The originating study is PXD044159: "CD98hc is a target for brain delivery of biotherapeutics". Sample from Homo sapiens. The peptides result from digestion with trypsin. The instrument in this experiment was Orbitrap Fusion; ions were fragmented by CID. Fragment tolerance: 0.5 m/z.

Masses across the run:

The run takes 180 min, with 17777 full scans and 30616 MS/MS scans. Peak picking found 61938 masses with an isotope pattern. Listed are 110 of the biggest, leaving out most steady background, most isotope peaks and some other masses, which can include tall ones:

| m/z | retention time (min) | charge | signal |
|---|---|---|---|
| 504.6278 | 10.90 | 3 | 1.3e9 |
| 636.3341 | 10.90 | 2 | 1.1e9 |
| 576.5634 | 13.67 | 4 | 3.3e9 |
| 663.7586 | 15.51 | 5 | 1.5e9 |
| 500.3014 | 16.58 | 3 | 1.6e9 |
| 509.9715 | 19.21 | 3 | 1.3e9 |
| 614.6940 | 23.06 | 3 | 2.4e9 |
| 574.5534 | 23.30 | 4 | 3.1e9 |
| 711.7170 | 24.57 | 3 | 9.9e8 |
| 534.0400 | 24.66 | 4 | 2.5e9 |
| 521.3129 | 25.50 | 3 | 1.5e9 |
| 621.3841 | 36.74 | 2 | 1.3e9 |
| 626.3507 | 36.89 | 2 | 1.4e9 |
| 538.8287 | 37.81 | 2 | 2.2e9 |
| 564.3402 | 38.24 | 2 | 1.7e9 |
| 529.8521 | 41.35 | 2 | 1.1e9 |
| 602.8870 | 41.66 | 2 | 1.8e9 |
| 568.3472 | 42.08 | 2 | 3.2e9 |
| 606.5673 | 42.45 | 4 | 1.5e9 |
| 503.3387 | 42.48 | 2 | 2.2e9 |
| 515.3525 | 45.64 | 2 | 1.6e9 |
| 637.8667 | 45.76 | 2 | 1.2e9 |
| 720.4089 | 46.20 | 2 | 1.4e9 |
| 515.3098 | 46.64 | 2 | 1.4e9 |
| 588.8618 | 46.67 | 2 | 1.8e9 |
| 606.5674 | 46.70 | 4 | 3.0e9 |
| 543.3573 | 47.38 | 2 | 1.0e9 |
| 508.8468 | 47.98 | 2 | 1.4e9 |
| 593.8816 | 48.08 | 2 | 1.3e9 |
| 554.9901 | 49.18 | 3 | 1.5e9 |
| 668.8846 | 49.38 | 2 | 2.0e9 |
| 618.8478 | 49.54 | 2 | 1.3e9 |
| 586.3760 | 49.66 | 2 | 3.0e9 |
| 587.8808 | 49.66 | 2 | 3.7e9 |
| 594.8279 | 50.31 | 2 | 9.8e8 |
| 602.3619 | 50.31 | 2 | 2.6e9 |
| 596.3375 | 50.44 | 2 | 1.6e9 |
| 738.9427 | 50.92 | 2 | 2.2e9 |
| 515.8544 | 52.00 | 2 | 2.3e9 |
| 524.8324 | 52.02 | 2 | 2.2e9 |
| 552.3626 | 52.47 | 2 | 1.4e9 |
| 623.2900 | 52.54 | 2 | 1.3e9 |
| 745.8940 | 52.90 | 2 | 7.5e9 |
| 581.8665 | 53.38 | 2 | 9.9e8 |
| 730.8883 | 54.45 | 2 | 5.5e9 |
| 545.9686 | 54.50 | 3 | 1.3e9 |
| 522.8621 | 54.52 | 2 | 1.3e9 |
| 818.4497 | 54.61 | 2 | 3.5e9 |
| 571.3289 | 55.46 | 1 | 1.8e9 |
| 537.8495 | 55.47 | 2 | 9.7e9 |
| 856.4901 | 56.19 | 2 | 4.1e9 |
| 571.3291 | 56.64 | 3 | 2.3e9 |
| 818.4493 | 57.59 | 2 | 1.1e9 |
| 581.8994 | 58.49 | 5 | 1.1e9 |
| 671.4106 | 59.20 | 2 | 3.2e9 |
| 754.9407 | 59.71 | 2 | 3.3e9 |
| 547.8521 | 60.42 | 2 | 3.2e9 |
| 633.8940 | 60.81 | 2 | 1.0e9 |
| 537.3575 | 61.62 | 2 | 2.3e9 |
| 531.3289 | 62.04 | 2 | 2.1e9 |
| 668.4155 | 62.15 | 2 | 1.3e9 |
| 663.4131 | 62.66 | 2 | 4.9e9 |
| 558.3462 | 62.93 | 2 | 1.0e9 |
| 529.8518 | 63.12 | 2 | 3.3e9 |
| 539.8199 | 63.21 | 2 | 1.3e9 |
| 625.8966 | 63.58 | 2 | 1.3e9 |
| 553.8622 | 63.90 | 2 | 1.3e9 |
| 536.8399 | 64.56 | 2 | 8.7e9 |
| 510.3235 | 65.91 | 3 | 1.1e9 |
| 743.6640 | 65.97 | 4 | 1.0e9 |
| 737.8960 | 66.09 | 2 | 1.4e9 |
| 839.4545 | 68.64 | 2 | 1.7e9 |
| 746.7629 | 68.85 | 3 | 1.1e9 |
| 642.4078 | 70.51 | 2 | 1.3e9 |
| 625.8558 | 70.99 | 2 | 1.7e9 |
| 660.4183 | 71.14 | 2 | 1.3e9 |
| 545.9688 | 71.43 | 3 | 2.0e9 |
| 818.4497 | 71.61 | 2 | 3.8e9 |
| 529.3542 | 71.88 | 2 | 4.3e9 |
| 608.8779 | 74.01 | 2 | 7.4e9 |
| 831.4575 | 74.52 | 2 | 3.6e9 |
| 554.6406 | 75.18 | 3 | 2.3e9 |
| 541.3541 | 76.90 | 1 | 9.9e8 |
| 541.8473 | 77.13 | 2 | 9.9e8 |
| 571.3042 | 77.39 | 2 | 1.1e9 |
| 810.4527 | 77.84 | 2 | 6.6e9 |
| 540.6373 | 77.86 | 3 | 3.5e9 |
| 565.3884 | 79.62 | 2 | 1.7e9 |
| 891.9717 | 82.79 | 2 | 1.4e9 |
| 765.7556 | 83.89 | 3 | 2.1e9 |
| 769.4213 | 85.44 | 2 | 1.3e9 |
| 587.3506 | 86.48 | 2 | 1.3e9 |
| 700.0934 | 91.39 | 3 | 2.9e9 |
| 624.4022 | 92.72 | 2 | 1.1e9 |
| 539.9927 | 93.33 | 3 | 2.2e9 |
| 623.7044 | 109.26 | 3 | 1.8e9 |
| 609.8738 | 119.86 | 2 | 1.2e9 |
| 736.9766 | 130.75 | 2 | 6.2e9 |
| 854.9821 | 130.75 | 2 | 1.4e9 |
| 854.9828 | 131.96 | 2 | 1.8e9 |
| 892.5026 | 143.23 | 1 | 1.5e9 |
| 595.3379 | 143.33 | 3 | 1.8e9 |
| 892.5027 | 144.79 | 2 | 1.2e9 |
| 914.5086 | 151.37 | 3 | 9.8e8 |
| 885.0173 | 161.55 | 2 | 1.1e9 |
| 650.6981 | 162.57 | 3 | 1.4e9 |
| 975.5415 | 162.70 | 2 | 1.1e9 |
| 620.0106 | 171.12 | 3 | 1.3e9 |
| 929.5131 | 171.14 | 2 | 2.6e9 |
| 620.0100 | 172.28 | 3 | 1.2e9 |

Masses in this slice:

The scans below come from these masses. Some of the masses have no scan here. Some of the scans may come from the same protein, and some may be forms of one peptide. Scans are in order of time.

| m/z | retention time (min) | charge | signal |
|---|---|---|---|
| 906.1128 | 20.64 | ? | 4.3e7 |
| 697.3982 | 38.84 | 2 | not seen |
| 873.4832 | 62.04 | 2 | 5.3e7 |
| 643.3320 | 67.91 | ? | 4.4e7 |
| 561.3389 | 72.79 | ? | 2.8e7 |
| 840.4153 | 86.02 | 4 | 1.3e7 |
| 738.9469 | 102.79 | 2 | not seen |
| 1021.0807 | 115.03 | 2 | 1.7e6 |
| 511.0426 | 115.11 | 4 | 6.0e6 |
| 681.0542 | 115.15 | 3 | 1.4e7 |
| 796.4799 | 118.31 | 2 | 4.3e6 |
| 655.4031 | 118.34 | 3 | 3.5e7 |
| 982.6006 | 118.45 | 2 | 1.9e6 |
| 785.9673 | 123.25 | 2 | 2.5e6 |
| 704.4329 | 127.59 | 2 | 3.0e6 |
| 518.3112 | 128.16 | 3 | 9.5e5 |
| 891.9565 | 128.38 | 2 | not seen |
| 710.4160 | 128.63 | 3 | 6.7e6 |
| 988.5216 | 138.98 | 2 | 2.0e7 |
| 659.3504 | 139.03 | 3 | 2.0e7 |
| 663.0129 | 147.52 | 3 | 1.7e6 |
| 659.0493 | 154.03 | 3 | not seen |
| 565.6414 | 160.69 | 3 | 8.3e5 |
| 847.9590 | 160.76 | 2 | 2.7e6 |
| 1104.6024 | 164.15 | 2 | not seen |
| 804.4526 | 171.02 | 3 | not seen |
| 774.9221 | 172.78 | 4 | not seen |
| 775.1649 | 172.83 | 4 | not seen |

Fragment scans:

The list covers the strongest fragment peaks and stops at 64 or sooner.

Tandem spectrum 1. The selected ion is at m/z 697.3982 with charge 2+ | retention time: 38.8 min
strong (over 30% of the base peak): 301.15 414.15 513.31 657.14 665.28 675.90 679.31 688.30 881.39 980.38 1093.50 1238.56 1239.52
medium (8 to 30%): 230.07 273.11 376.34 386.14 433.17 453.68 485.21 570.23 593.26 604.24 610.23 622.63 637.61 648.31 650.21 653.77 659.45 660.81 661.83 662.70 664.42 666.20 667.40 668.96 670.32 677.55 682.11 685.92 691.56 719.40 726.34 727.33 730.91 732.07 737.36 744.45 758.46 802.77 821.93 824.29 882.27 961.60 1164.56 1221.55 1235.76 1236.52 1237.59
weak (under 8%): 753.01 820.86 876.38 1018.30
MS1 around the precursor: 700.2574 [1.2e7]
Assignment: (tmt)-ALVGSSGC(cam)GK(tmt)
Probability: 99%
Labelled peaks:
273.11  a1
301.15  b1
386.14  a2
414.15  b2
433.17  y2
485.21  a3
513.31  b3
570.23  b4
593.26  y3
650.21  y4
688.30  prec-H2O++
726.34  b6-H2O
737.36  y5
744.45  b6
824.29  y6
881.39  y7
882.27  y7 13C
980.38  y8
1018.30  b9
1093.50  y9

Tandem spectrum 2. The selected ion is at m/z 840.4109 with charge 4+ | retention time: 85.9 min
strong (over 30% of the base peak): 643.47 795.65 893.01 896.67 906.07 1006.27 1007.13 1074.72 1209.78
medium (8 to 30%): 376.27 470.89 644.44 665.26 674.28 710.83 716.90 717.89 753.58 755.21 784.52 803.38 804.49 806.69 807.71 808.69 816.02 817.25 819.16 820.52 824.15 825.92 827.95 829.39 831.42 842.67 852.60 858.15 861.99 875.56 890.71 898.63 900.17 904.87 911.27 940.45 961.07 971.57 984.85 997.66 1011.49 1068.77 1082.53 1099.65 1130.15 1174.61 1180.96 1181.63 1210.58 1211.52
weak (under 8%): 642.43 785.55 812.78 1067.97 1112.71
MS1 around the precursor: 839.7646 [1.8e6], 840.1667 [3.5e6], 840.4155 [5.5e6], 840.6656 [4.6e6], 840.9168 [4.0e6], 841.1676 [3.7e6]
Assignment: (tmt)-GPNGASAGVAAQHSQ(deam)C(cam)FAAWYGHC(cam)PGLK(tmt)
Probability: 65%
Other possibilities: (tmt)-GPNGASAGVAAQ(deam)HSQC(cam)FAAWYGHC(cam)PGLK(tmt), probability 10%; none of these, probability 25%
The site of the modification is ambiguous.
Labelled peaks (first sequence):
376.27  y1
470.89  y6++ or b9++
642.43  y14+++
643.47  y4
644.44  y4 13C
674.28  b13++ or y9++
803.38  y5
804.49  y5 13C
898.63  y13++
906.07  b24+++
940.45  y6 or b9
971.57  b18++
1006.27  y15++
1011.49  b10
1074.72  y16++
1082.53  b11
1174.61  y18++
1181.63  b21++
1209.78  y19++ or b22++

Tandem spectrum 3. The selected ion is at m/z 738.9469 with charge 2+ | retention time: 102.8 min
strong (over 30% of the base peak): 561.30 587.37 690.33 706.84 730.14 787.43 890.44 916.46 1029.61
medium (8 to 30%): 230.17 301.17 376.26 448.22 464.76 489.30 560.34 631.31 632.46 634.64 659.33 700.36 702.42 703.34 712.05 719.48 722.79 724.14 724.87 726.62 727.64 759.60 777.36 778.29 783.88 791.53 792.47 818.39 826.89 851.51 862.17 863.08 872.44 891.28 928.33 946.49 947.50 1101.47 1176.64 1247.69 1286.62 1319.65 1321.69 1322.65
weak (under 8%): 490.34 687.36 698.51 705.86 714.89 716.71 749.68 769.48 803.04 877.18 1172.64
Assignment: (tmt)-AFIESLPNK(tmt)
Probability: 99%
Labelled peaks:
301.17  b1
376.26  y1
448.22  b2
561.30  b3
587.37  y3
690.33  b4
700.36  y4
730.14  prec-H2O++
769.48  y5-H2O
777.36  b5
778.29  b5 13C
787.43  y5
872.44  b6-H2O
890.44  b6
891.28  b6 13C
916.46  y6
1029.61  y7
1101.47  b8
1176.64  y8

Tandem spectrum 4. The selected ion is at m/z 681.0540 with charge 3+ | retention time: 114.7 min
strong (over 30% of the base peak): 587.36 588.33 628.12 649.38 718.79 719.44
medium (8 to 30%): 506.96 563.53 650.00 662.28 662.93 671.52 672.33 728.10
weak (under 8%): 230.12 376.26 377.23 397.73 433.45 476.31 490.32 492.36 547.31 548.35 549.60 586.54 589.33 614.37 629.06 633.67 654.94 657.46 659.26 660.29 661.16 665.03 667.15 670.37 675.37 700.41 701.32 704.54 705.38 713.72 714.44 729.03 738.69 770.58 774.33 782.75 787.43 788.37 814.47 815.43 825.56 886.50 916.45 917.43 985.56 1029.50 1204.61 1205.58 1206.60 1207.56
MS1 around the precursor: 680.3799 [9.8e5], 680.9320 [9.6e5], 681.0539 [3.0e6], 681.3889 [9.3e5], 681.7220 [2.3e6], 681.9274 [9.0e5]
Compared with scan 3, this peptide measures about 564.26 Da heavier. Recurring here: scan 3's y1, y3, y4, y5, y6 and y7.
Assignment: (tmt)-EANIHAFIESLPNK(tmt)
Probability: 99%
Labelled peaks:
376.26  y1
490.32  y2
506.96  b7++
563.53  b8++
587.36  y3
588.33  y3 13C
628.12  b9++
657.46  b4
662.28  b10-H2O++
671.52  b10++
700.41  y4
701.32  y4 13C
718.79  b11-H2O++
728.10  b11++
787.43  y5
788.37  y5 13C
916.45  y6
1029.50  y7

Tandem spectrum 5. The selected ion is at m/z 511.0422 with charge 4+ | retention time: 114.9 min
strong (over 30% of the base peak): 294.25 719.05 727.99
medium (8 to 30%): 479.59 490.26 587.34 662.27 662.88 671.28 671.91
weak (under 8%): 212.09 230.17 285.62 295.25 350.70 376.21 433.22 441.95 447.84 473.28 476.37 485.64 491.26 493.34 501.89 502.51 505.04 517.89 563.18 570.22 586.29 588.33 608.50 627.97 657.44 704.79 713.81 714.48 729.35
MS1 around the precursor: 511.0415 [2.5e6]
The same neutral mass as scan 4, in a different charge state and at about the same time. Shared peaks include that scan's b8++, b9++, b10++, b11++, y1, y2 and y3.
Assignment: (tmt)-EANIHAFIESLPNK(tmt)
Probability: 99%
Labelled peaks:
294.25  y3++
376.21  y1
490.26  y2
491.26  y2 13C
563.18  b8++
587.34  y3
588.33  y3 13C
627.97  b9++
662.27  b10-H2O++
671.28  b10++
719.05  b11-H2O++
727.99  b11++

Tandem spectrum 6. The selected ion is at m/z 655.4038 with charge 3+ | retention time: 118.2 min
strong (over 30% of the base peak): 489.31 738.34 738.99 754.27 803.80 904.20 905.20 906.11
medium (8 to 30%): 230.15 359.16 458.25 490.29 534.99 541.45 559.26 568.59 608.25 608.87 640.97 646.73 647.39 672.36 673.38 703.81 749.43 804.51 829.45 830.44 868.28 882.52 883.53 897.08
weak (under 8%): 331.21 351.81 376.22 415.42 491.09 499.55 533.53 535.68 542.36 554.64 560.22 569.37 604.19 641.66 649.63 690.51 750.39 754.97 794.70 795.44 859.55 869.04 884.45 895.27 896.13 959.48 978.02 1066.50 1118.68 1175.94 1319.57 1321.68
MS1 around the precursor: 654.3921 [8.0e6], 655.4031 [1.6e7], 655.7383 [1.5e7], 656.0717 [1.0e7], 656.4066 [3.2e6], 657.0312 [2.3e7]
Assignment: (tmt)-EVTLPLPRPQDLK(tmt)
Probability: 99%
Labelled peaks:
331.21  a1
359.16  b1
376.22  y1
415.42  y5++
458.25  b2
489.31  y2
559.26  b3
560.22  b3 13C
568.59  b8++
647.39  y9++
672.36  b4
673.38  b4 13C
703.81  y10++
738.34  b11++
754.27  y11++
803.80  y12++
829.45  y5
830.44  y5 13C
882.52  b6
1118.68  b8-NH3

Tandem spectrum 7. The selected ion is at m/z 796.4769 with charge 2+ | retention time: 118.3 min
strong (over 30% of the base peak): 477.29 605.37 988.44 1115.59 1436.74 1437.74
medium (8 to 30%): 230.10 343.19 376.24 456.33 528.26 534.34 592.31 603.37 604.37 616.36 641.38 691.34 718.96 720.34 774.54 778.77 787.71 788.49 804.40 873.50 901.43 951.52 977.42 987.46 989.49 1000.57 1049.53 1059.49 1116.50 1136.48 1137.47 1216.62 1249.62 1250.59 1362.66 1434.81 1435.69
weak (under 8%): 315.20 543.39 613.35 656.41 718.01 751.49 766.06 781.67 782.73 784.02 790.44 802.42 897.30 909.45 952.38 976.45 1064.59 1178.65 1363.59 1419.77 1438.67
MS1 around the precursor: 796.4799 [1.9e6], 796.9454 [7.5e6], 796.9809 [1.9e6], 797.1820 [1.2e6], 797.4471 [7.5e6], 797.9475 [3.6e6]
Assignment: (tmt)-PSNIFLVDTK(tmt)
Probability: 99%
Labelled peaks:
376.24  y1
477.29  y2
528.26  b3
592.31  y3
613.35  a4
641.38  b4
691.34  y4
787.71  prec-H2O++
804.40  y5
873.50  a6
901.43  b6
951.52  y6
952.38  y6 13C
1000.57  b7
1064.59  y7
1115.59  b8
1116.50  b8 13C
1178.65  y8
1216.62  b9

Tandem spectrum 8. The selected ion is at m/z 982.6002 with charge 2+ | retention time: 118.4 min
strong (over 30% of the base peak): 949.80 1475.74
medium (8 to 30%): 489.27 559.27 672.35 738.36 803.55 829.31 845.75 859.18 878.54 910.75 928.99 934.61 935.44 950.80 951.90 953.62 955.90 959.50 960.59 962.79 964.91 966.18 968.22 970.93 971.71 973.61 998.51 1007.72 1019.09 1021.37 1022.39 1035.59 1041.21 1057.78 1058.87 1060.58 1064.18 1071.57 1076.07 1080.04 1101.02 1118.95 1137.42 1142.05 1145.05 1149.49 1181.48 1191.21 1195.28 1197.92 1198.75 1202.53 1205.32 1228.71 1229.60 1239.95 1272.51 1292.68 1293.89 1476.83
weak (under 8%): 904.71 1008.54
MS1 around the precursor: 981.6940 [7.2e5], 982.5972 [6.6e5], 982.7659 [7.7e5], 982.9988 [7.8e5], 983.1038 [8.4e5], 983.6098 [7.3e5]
The same neutral mass as scan 6, in a different charge state and at about the same time. Recurring here: scan 6's b3, b4, y2, y5 and y12++.
Assignment: (tmt)-EVTLPLPRPQDLK(tmt)
Probability: 98%
Labelled peaks:
489.27  y2
559.27  b3
672.35  b4
803.55  y12++
829.31  y5
973.61  prec-H2O++
1292.68  y9
1475.74  b11
1476.83  b11 13C

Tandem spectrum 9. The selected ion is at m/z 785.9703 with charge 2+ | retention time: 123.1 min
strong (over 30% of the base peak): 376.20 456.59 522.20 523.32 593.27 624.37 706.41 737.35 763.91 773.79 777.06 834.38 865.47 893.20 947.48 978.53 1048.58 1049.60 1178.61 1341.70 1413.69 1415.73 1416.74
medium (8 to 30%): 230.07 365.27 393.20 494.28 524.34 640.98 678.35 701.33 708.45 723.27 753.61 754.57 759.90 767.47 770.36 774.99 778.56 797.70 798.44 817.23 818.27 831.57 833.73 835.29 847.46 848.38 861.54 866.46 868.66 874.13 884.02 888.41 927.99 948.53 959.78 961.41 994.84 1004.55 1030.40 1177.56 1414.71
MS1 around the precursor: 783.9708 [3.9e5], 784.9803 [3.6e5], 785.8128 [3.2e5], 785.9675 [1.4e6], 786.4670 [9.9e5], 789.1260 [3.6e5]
Assignment: (tmt)-YEAIQLTFK(tmt)
Probability: 90%
Labelled peaks:
365.27  a1
376.20  y1
393.20  b1
494.28  a2
522.20  b2
523.32  y2
524.34  y2 13C
593.27  b3
624.37  y3
678.35  a4
706.41  b4
737.35  y4
777.06  prec-H2O++
834.38  b5
835.29  b5 13C
847.46  y5-H2O
865.47  y5
866.46  y5 13C
947.48  b6
948.53  b6 13C
978.53  y6
1048.58  b7
1049.60  y7
1177.56  b8-H2O
1178.61  y8

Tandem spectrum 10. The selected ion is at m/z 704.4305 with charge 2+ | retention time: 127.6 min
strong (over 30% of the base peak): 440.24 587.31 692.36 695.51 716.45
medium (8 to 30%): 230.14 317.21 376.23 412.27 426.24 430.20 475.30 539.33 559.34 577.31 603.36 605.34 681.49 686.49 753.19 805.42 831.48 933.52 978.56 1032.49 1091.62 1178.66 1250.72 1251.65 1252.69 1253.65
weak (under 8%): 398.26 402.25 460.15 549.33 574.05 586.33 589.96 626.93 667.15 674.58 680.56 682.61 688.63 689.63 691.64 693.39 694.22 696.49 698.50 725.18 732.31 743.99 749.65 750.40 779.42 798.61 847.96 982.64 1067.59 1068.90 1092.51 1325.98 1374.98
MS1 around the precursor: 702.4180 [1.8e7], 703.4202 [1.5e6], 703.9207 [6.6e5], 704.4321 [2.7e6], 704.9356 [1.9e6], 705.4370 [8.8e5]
Assignment: (tmt)-SLFDIQVK(tmt)
Probability: 99%
Labelled peaks:
317.21  b1
376.23  y1
402.25  a2
412.27  b2-H2O
430.20  b2
475.30  y2
549.33  a3
559.34  b3-H2O
577.31  b3
586.33  y3-NH3
603.36  y3
692.36  b4
693.39  b4 13C
695.51  prec-H2O++
698.50  y4-H2O
716.45  y4
805.42  b5
831.48  y5
933.52  b6
978.56  y6
1032.49  b7
1091.62  y7
1092.51  y7 13C

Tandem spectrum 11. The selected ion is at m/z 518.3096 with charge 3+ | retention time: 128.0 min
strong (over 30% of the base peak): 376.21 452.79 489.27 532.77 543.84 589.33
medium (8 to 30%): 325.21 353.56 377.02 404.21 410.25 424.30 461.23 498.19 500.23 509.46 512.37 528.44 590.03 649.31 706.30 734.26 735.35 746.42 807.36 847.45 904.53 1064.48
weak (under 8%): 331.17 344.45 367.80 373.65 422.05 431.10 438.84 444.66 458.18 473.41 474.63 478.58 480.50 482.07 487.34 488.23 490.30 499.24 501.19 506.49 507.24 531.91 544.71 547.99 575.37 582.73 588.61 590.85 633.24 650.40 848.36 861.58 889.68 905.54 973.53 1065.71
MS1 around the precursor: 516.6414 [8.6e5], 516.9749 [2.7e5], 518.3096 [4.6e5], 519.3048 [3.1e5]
Assignment: (tmt)-YLVELGC(cam)IK(tmt)
Probability: 99%
Labelled peaks:
325.21  y3++
353.56  y4++
367.80  b4++
376.21  y1
377.02  y1 13C
410.25  y5++
424.30  b5++
452.79  b6++
474.63  y6++
489.27  y2
490.30  y2 13C
512.37  prec-H2O+++
532.77  b7++
589.33  b8++
649.31  y3
650.40  y3 13C
706.30  y4
734.26  b4
735.35  b4 13C
847.45  b5
848.36  b5 13C
904.53  b6
905.54  b6 13C
1064.48  b7

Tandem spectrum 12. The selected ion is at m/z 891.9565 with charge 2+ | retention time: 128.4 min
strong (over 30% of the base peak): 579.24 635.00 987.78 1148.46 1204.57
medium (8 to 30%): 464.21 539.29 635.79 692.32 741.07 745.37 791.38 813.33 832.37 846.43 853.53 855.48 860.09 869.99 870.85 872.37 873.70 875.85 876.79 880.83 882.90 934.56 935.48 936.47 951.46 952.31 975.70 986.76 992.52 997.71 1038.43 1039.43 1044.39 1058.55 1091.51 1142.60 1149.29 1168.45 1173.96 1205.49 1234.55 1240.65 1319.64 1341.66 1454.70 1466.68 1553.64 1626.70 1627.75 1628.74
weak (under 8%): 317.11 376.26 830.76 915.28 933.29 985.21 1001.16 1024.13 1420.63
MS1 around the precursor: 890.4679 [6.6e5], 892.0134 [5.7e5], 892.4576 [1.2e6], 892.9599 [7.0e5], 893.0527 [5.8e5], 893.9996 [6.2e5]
Assignment: (tmt)-SFDIVC(cam)SPVWTSR
Probability: 99%
Labelled peaks:
317.11  b1
464.21  b2
579.24  b3
692.32  b4
745.37  y6
791.38  b5
832.37  y7
882.90  prec-H2O++
933.29  b6-H2O
951.46  b6
952.31  b6 13C
992.52  y8
1038.43  b7
1039.43  b7 13C
1091.51  y9
1204.57  y10
1205.49  y10 13C
1234.55  b9
1319.64  y11
1420.63  b10
1466.68  y12

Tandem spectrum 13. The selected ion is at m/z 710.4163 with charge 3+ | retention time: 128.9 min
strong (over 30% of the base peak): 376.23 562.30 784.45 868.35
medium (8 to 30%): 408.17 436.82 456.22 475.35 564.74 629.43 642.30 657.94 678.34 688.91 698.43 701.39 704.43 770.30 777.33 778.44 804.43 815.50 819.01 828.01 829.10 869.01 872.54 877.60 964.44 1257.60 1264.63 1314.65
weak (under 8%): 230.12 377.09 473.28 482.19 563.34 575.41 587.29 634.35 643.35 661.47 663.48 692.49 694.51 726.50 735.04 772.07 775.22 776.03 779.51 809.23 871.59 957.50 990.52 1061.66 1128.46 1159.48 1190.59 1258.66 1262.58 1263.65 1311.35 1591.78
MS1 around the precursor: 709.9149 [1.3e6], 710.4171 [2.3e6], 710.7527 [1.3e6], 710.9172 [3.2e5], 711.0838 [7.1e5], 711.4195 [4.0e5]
Assignment: (tmt)-VFVQTPNLEGPGVSVK(tmt)
Probability: 99%
Labelled peaks:
376.23  y1
377.09  y1 13C
408.17  y6++
436.82  y7++
475.35  y2
562.30  y3
563.34  y3 13C
564.74  b8++
575.41  b3
629.43  b9++
657.94  b10++
661.47  y4
663.48  y11++
701.39  y5-NH3
704.43  prec-H2O+++
735.04  b12++
778.44  y13++
784.45  b13++
804.43  b5
815.50  y6
868.35  b15-H2O++
872.54  y7
877.60  b15++
1257.60  b9
1258.66  b9 13C
1314.65  b10

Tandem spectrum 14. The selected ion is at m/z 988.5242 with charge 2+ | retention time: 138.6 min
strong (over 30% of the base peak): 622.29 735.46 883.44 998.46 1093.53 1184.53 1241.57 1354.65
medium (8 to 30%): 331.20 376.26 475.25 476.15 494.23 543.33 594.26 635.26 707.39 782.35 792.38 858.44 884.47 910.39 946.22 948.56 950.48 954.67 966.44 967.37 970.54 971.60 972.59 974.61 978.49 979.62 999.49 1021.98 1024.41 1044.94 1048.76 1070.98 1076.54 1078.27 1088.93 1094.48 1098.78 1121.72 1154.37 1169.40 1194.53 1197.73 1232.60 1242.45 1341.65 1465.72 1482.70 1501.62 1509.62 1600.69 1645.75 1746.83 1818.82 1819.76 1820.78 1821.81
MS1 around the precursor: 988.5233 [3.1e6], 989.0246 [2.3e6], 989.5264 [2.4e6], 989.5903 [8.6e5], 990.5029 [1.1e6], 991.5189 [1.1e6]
Assignment: (tmt)-TYQIGWDTFC(cam)VK(tmt)
Probability: 99%
Labelled peaks:
331.20  b1
376.26  y1
475.25  y2
494.23  b2
594.26  a3
622.29  b3
635.26  y3
707.39  a4
735.46  b4
782.35  y4
792.38  b5
883.44  y5
884.47  y5 13C
950.48  a6
978.49  b6
979.62  prec-H2O++
998.46  y6
999.49  y6 13C
1076.54  b7-NH3
1093.53  b7
1094.48  b7 13C
1184.53  y7
1194.53  b8
1241.57  y8
1242.45  y8 13C
1341.65  b9
1354.65  y9
1465.72  y10-NH3
1482.70  y10
1501.62  b10
1600.69  b11
1645.75  y11

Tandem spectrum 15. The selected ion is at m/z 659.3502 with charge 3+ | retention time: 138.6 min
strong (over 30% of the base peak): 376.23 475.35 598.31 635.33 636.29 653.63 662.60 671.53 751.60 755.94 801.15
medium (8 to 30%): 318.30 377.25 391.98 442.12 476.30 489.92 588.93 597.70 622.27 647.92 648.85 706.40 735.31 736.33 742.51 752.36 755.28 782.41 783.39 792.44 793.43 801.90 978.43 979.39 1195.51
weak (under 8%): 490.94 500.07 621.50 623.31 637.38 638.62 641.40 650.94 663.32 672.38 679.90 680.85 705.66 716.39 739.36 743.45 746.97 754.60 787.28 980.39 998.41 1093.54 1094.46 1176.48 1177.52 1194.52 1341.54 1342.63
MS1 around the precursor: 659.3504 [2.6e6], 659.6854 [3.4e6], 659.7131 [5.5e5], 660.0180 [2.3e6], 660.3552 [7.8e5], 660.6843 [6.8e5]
The same neutral mass as scan 14, at another charge and at about the same time. Recurring here: scan 14's b7, b8, b9, y1, y2, y3, y4 and y6.
Assignment: (tmt)-TYQIGWDTFC(cam)VK(tmt)
Probability: 99%
Labelled peaks:
318.30  y3++
376.23  y1
377.25  y1 13C
391.98  y4++
475.35  y2
476.30  y2 13C
489.92  b6++
588.93  b8-H2O++
597.70  b8++
621.50  y8++
622.27  b3
623.31  b3 13C
635.33  y3
636.29  y3 13C
653.63  prec-H2O+++
662.60  b9-H2O++
671.53  b9++
735.31  b4
751.60  b10++
782.41  y4
783.39  y4 13C
792.44  b5
793.43  b5 13C
801.15  b11++
978.43  b6
998.41  y6
1093.54  b7
1176.48  b8-H2O
1177.52  b8-NH3
1194.52  b8
1341.54  b9

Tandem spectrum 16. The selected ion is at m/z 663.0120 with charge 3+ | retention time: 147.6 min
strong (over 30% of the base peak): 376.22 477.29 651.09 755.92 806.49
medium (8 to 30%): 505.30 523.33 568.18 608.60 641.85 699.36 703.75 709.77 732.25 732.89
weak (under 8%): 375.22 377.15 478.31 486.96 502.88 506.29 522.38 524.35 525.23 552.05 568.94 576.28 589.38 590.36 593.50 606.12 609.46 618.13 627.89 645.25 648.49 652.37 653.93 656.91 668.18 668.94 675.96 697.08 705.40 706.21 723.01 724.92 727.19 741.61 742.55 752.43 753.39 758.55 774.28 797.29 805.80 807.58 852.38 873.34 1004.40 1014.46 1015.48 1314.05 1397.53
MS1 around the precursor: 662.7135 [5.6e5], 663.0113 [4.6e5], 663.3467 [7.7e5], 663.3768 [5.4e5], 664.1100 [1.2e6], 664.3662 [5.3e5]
Assignment: (tmt)-NC(cam)NGVVMMFDITK(tmt)
Probability: 99%
Labelled peaks:
376.22  y1
377.15  y1 13C
477.29  y2
478.31  y2 13C
502.88  b7++
568.18  b8++
618.13  b3
641.85  b9++
699.36  b10++
705.40  y4
755.92  b11++
774.28  b5
806.49  b12++
852.38  y5
873.34  b6
1004.40  b7
1397.53  b10

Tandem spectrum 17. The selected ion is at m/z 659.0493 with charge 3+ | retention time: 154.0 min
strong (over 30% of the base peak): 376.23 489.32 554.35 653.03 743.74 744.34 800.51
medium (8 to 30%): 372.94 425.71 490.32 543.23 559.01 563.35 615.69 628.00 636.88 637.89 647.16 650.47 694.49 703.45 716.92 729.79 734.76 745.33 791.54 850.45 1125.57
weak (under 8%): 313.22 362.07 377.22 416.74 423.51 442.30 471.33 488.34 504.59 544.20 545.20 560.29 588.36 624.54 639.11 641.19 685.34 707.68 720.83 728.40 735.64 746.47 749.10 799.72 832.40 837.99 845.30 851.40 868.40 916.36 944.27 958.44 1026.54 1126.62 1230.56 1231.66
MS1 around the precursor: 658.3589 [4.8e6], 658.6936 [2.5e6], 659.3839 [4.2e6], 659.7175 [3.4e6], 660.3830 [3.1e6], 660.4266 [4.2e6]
Assignment: (tmt)-VLTPPMGTVM(ox)DVLK(tmt)
Probability: 99%
Labelled peaks:
376.23  y1
377.22  y1 13C
425.71  y5++
442.30  b2
471.33  y2-H2O
489.32  y2
490.32  y2 13C
543.23  b3
544.20  b3 13C
554.35  y8++
563.35  b9++
588.36  y3
628.00  b10-H2O++
636.88  b10++
653.03  prec-H2O+++
694.49  b11++
703.45  y4
716.92  y11++
734.76  b12-H2O++
743.74  b12++
791.54  b13-H2O++
800.51  b13++
832.40  y5-H2O
850.45  y5
851.40  y5 13C
868.40  b6
1026.54  b8
1125.57  b9
1126.62  b9 13C

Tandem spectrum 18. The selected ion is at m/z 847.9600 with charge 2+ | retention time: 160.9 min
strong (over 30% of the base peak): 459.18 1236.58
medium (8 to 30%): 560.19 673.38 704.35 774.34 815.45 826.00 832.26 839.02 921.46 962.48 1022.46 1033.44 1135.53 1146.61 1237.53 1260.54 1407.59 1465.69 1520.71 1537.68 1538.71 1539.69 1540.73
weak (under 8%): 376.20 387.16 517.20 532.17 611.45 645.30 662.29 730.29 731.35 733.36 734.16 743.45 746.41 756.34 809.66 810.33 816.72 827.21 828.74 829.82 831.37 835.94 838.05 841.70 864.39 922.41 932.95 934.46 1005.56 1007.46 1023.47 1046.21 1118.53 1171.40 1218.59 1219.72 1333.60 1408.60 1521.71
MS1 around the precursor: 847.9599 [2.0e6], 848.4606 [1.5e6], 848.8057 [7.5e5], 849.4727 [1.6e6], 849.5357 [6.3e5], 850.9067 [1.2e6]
Assignment: (tmt)-GGN(deam)TLTGMALNFIR
Probability: 99%
Labelled peaks:
459.18  b3
560.19  b4
662.29  y5
673.38  b5
733.36  y6
746.41  a6
756.34  b6-H2O
774.34  b6
831.37  b7
839.02  prec-H2O++
864.39  y7
921.46  y8
922.41  y8 13C
934.46  a8
962.48  b8
1022.46  y9
1023.47  y9 13C
1033.44  b9
1135.53  y10
1146.61  b10
1218.59  y11-H2O
1236.58  y11
1237.53  y11 13C
1260.54  b11
1333.60  y12-H2O
1407.59  b12
1520.71  b13
1521.71  b13 13C

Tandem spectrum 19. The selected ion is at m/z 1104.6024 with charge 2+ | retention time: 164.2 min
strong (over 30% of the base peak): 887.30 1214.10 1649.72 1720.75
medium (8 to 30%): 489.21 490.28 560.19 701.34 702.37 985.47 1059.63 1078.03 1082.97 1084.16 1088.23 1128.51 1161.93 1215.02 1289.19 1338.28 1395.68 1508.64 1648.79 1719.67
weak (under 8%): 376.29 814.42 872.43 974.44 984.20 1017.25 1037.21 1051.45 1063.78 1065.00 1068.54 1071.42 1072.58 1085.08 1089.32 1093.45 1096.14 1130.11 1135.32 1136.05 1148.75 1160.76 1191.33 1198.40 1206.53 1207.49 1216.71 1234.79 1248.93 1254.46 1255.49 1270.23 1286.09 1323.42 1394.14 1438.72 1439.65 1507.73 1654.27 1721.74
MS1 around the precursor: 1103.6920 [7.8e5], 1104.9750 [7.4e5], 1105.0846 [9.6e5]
Assignment: (tmt)-STAAPLTMTMC(cam)LPDLK(tmt)
Probability: 90%
Labelled peaks:
376.29  y1
489.21  b3 or y2
560.19  b4
701.34  y4
702.37  y4 13C
814.42  y5
974.44  y6
1438.72  y10
1439.65  y10 13C
1507.73  b12
1648.79  y12
1719.67  b14 or y13

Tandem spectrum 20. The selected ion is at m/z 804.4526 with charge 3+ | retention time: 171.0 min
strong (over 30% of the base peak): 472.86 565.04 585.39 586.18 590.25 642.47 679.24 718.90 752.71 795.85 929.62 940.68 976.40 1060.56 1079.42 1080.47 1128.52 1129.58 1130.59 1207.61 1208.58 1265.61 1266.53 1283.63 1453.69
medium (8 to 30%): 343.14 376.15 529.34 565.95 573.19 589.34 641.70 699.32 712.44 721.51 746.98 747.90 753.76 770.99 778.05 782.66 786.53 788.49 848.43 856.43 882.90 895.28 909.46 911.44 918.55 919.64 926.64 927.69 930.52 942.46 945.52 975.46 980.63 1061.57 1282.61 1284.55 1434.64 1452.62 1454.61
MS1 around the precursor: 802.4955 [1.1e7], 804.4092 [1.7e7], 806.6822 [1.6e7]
Assignment: (tmt)-EDVPTFGPPLPSPPVFQK(tmt) as its M+1 isotope
Probability: 50%
Other possibilities: none of these, probability 50%
Labelled peaks:
376.15  y1
472.86  y6++
565.04  y8++
573.19  b3
585.39  b9++
641.70  b10++
718.90  y11++
746.98  y12++
782.66  b13++
918.55  b6
919.64  y15++
926.64  y6-H2O
975.46  b7
1128.52  y8
1282.61  b10

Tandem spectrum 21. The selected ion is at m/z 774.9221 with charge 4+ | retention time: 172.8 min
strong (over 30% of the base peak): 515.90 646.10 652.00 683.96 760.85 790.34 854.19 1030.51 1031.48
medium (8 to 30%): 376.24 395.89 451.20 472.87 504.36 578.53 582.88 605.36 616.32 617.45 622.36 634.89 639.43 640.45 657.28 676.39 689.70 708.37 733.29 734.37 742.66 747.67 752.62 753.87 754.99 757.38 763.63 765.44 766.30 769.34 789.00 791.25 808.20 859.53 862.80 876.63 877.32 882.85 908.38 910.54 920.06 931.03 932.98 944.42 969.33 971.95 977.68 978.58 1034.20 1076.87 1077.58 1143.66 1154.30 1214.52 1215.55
Assignment: (tmt)-GGGGFGAGPGPGGLQSGQTIALPAQGLIEFR
Probability: 90%
Labelled peaks:
451.20  y3
515.90  y9++
605.36  b5
733.29  b7
734.37  y6
790.34  b8
791.25  b8 13C
944.42  b10
971.95  y18++
977.68  b21++
1030.51  y9
1031.48  y9 13C
1034.20  b22++
1077.58  y21++
1143.66  y10
1154.30  y23++
1214.52  y11
1215.55  y11 13C

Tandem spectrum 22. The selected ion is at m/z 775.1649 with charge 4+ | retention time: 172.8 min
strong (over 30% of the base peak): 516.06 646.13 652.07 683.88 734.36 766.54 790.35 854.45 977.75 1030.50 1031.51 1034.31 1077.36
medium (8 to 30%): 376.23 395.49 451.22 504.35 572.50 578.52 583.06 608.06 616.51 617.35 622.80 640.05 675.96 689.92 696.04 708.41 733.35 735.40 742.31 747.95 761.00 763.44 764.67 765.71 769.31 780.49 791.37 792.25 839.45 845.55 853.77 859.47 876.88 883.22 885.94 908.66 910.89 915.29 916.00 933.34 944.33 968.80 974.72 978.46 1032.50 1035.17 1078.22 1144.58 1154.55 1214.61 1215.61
Assignment: (tmt)-GGGGFGAGPGPGGLQSGQTIALPAQGLIEFR as its M+1 isotope
Probability: 50%
Other possibilities: (tmt)-GGGGFGAGPGPGGLQSGQ(deam)TIALPAQGLIEFR, probability 25%; (tmt)-GGGGFGAGPGPGGLQ(deam)SGQTIALPAQGLIEFR, probability 10%; none of these, probability 15%
Labelled peaks (first sequence):
451.22  y3
516.06  y9++
572.50  y10++
733.35  b7
734.36  y6
735.40  y6 13C
742.31  b16++
790.35  b8
791.37  b8 13C
933.34  y8
944.33  b10
977.75  b21++
1030.50  y9
1034.31  b22++
1077.36  y21++
1154.55  y23++
1214.61  y11
1215.61  y11 13C

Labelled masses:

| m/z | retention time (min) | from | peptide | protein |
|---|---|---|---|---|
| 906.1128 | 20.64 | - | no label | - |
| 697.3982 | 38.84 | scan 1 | (tmt)-ALVGSSGC(cam)GK(tmt) | ABCB1 (or a close relative) |
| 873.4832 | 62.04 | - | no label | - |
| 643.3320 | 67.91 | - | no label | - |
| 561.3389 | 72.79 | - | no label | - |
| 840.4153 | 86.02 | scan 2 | (tmt)-GPNGASAGVAAQHSQ(deam)C(cam)FAAWYGHC(cam)PGLK(tmt) (uncertain) | PDHB, if the peptide is right |
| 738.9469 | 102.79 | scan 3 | (tmt)-AFIESLPNK(tmt) | ABCB1 |
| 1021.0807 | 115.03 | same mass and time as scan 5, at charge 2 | (tmt)-EANIHAFIESLPNK(tmt) | ABCB1 |
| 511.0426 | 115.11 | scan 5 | (tmt)-EANIHAFIESLPNK(tmt) | ABCB1 |
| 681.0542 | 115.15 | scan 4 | (tmt)-EANIHAFIESLPNK(tmt) | ABCB1 |
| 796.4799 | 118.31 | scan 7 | (tmt)-PSNIFLVDTK(tmt) | EIF2AK2 |
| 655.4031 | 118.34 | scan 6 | (tmt)-EVTLPLPRPQDLK(tmt) | COL12A1 |
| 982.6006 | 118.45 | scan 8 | (tmt)-EVTLPLPRPQDLK(tmt) | COL12A1 |
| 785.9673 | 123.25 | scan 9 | (tmt)-YEAIQLTFK(tmt) | SMC3 |
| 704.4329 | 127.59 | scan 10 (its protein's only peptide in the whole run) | (tmt)-SLFDIQVK(tmt) | PYGM (rests on one peptide) |
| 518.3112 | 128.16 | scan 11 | (tmt)-YLVELGC(cam)IK(tmt) | KPNA1 |
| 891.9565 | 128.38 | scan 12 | (tmt)-SFDIVC(cam)SPVWTSR | COL12A1 |
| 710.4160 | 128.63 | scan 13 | (tmt)-VFVQTPNLEGPGVSVK(tmt) | COL12A1 |
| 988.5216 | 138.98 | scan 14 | (tmt)-TYQIGWDTFC(cam)VK(tmt) | COL12A1 |
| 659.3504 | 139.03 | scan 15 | (tmt)-TYQIGWDTFC(cam)VK(tmt) | COL12A1 |
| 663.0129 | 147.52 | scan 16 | (tmt)-NC(cam)NGVVMMFDITK(tmt) | RABL6 |
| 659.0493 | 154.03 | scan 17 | (tmt)-VLTPPMGTVM(ox)DVLK(tmt) | TGFBI |
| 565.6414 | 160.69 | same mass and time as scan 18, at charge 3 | (tmt)-GGN(deam)TLTGMALNFIR | COL12A1 |
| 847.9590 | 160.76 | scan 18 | (tmt)-GGN(deam)TLTGMALNFIR | COL12A1 |
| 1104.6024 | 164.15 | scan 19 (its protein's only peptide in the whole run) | (tmt)-STAAPLTMTMC(cam)LPDLK(tmt) | POFUT1 (rests on one peptide) |
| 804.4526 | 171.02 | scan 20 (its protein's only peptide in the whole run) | (tmt)-EDVPTFGPPLPSPPVFQK(tmt) as its M+1 isotope (uncertain) | RAP1GAP2, if the peptide is right (rests on one peptide) |
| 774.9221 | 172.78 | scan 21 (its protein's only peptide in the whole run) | (tmt)-GGGGFGAGPGPGGLQSGQTIALPAQGLIEFR | PURB (rests on one peptide) |
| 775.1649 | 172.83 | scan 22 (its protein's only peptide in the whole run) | (tmt)-GGGGFGAGPGPGGLQSGQTIALPAQGLIEFR as its M+1 isotope (only a guess) | PURB, if the peptide is right (rests on one peptide) |

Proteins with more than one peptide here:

- Scans 1, 3, 4 and 5: 3 peptides of ATP-dependent translocase ABCB1 (ABCB1, P08183). These scans cover residues 1067-1076 and 1151-1164 of its 1280 residues. 1 of the peptides could also come from a close relative.
- Scans 6, 8, 12, 13, 14, 15 and 18: 5 peptides of Collagen alpha-1(XII) chain (COL12A1, Q99715). These scans cover residues 1273-1286, 1561-1573, 2212-2223, 2272-2287 and 2705-2717 of its 3063 residues.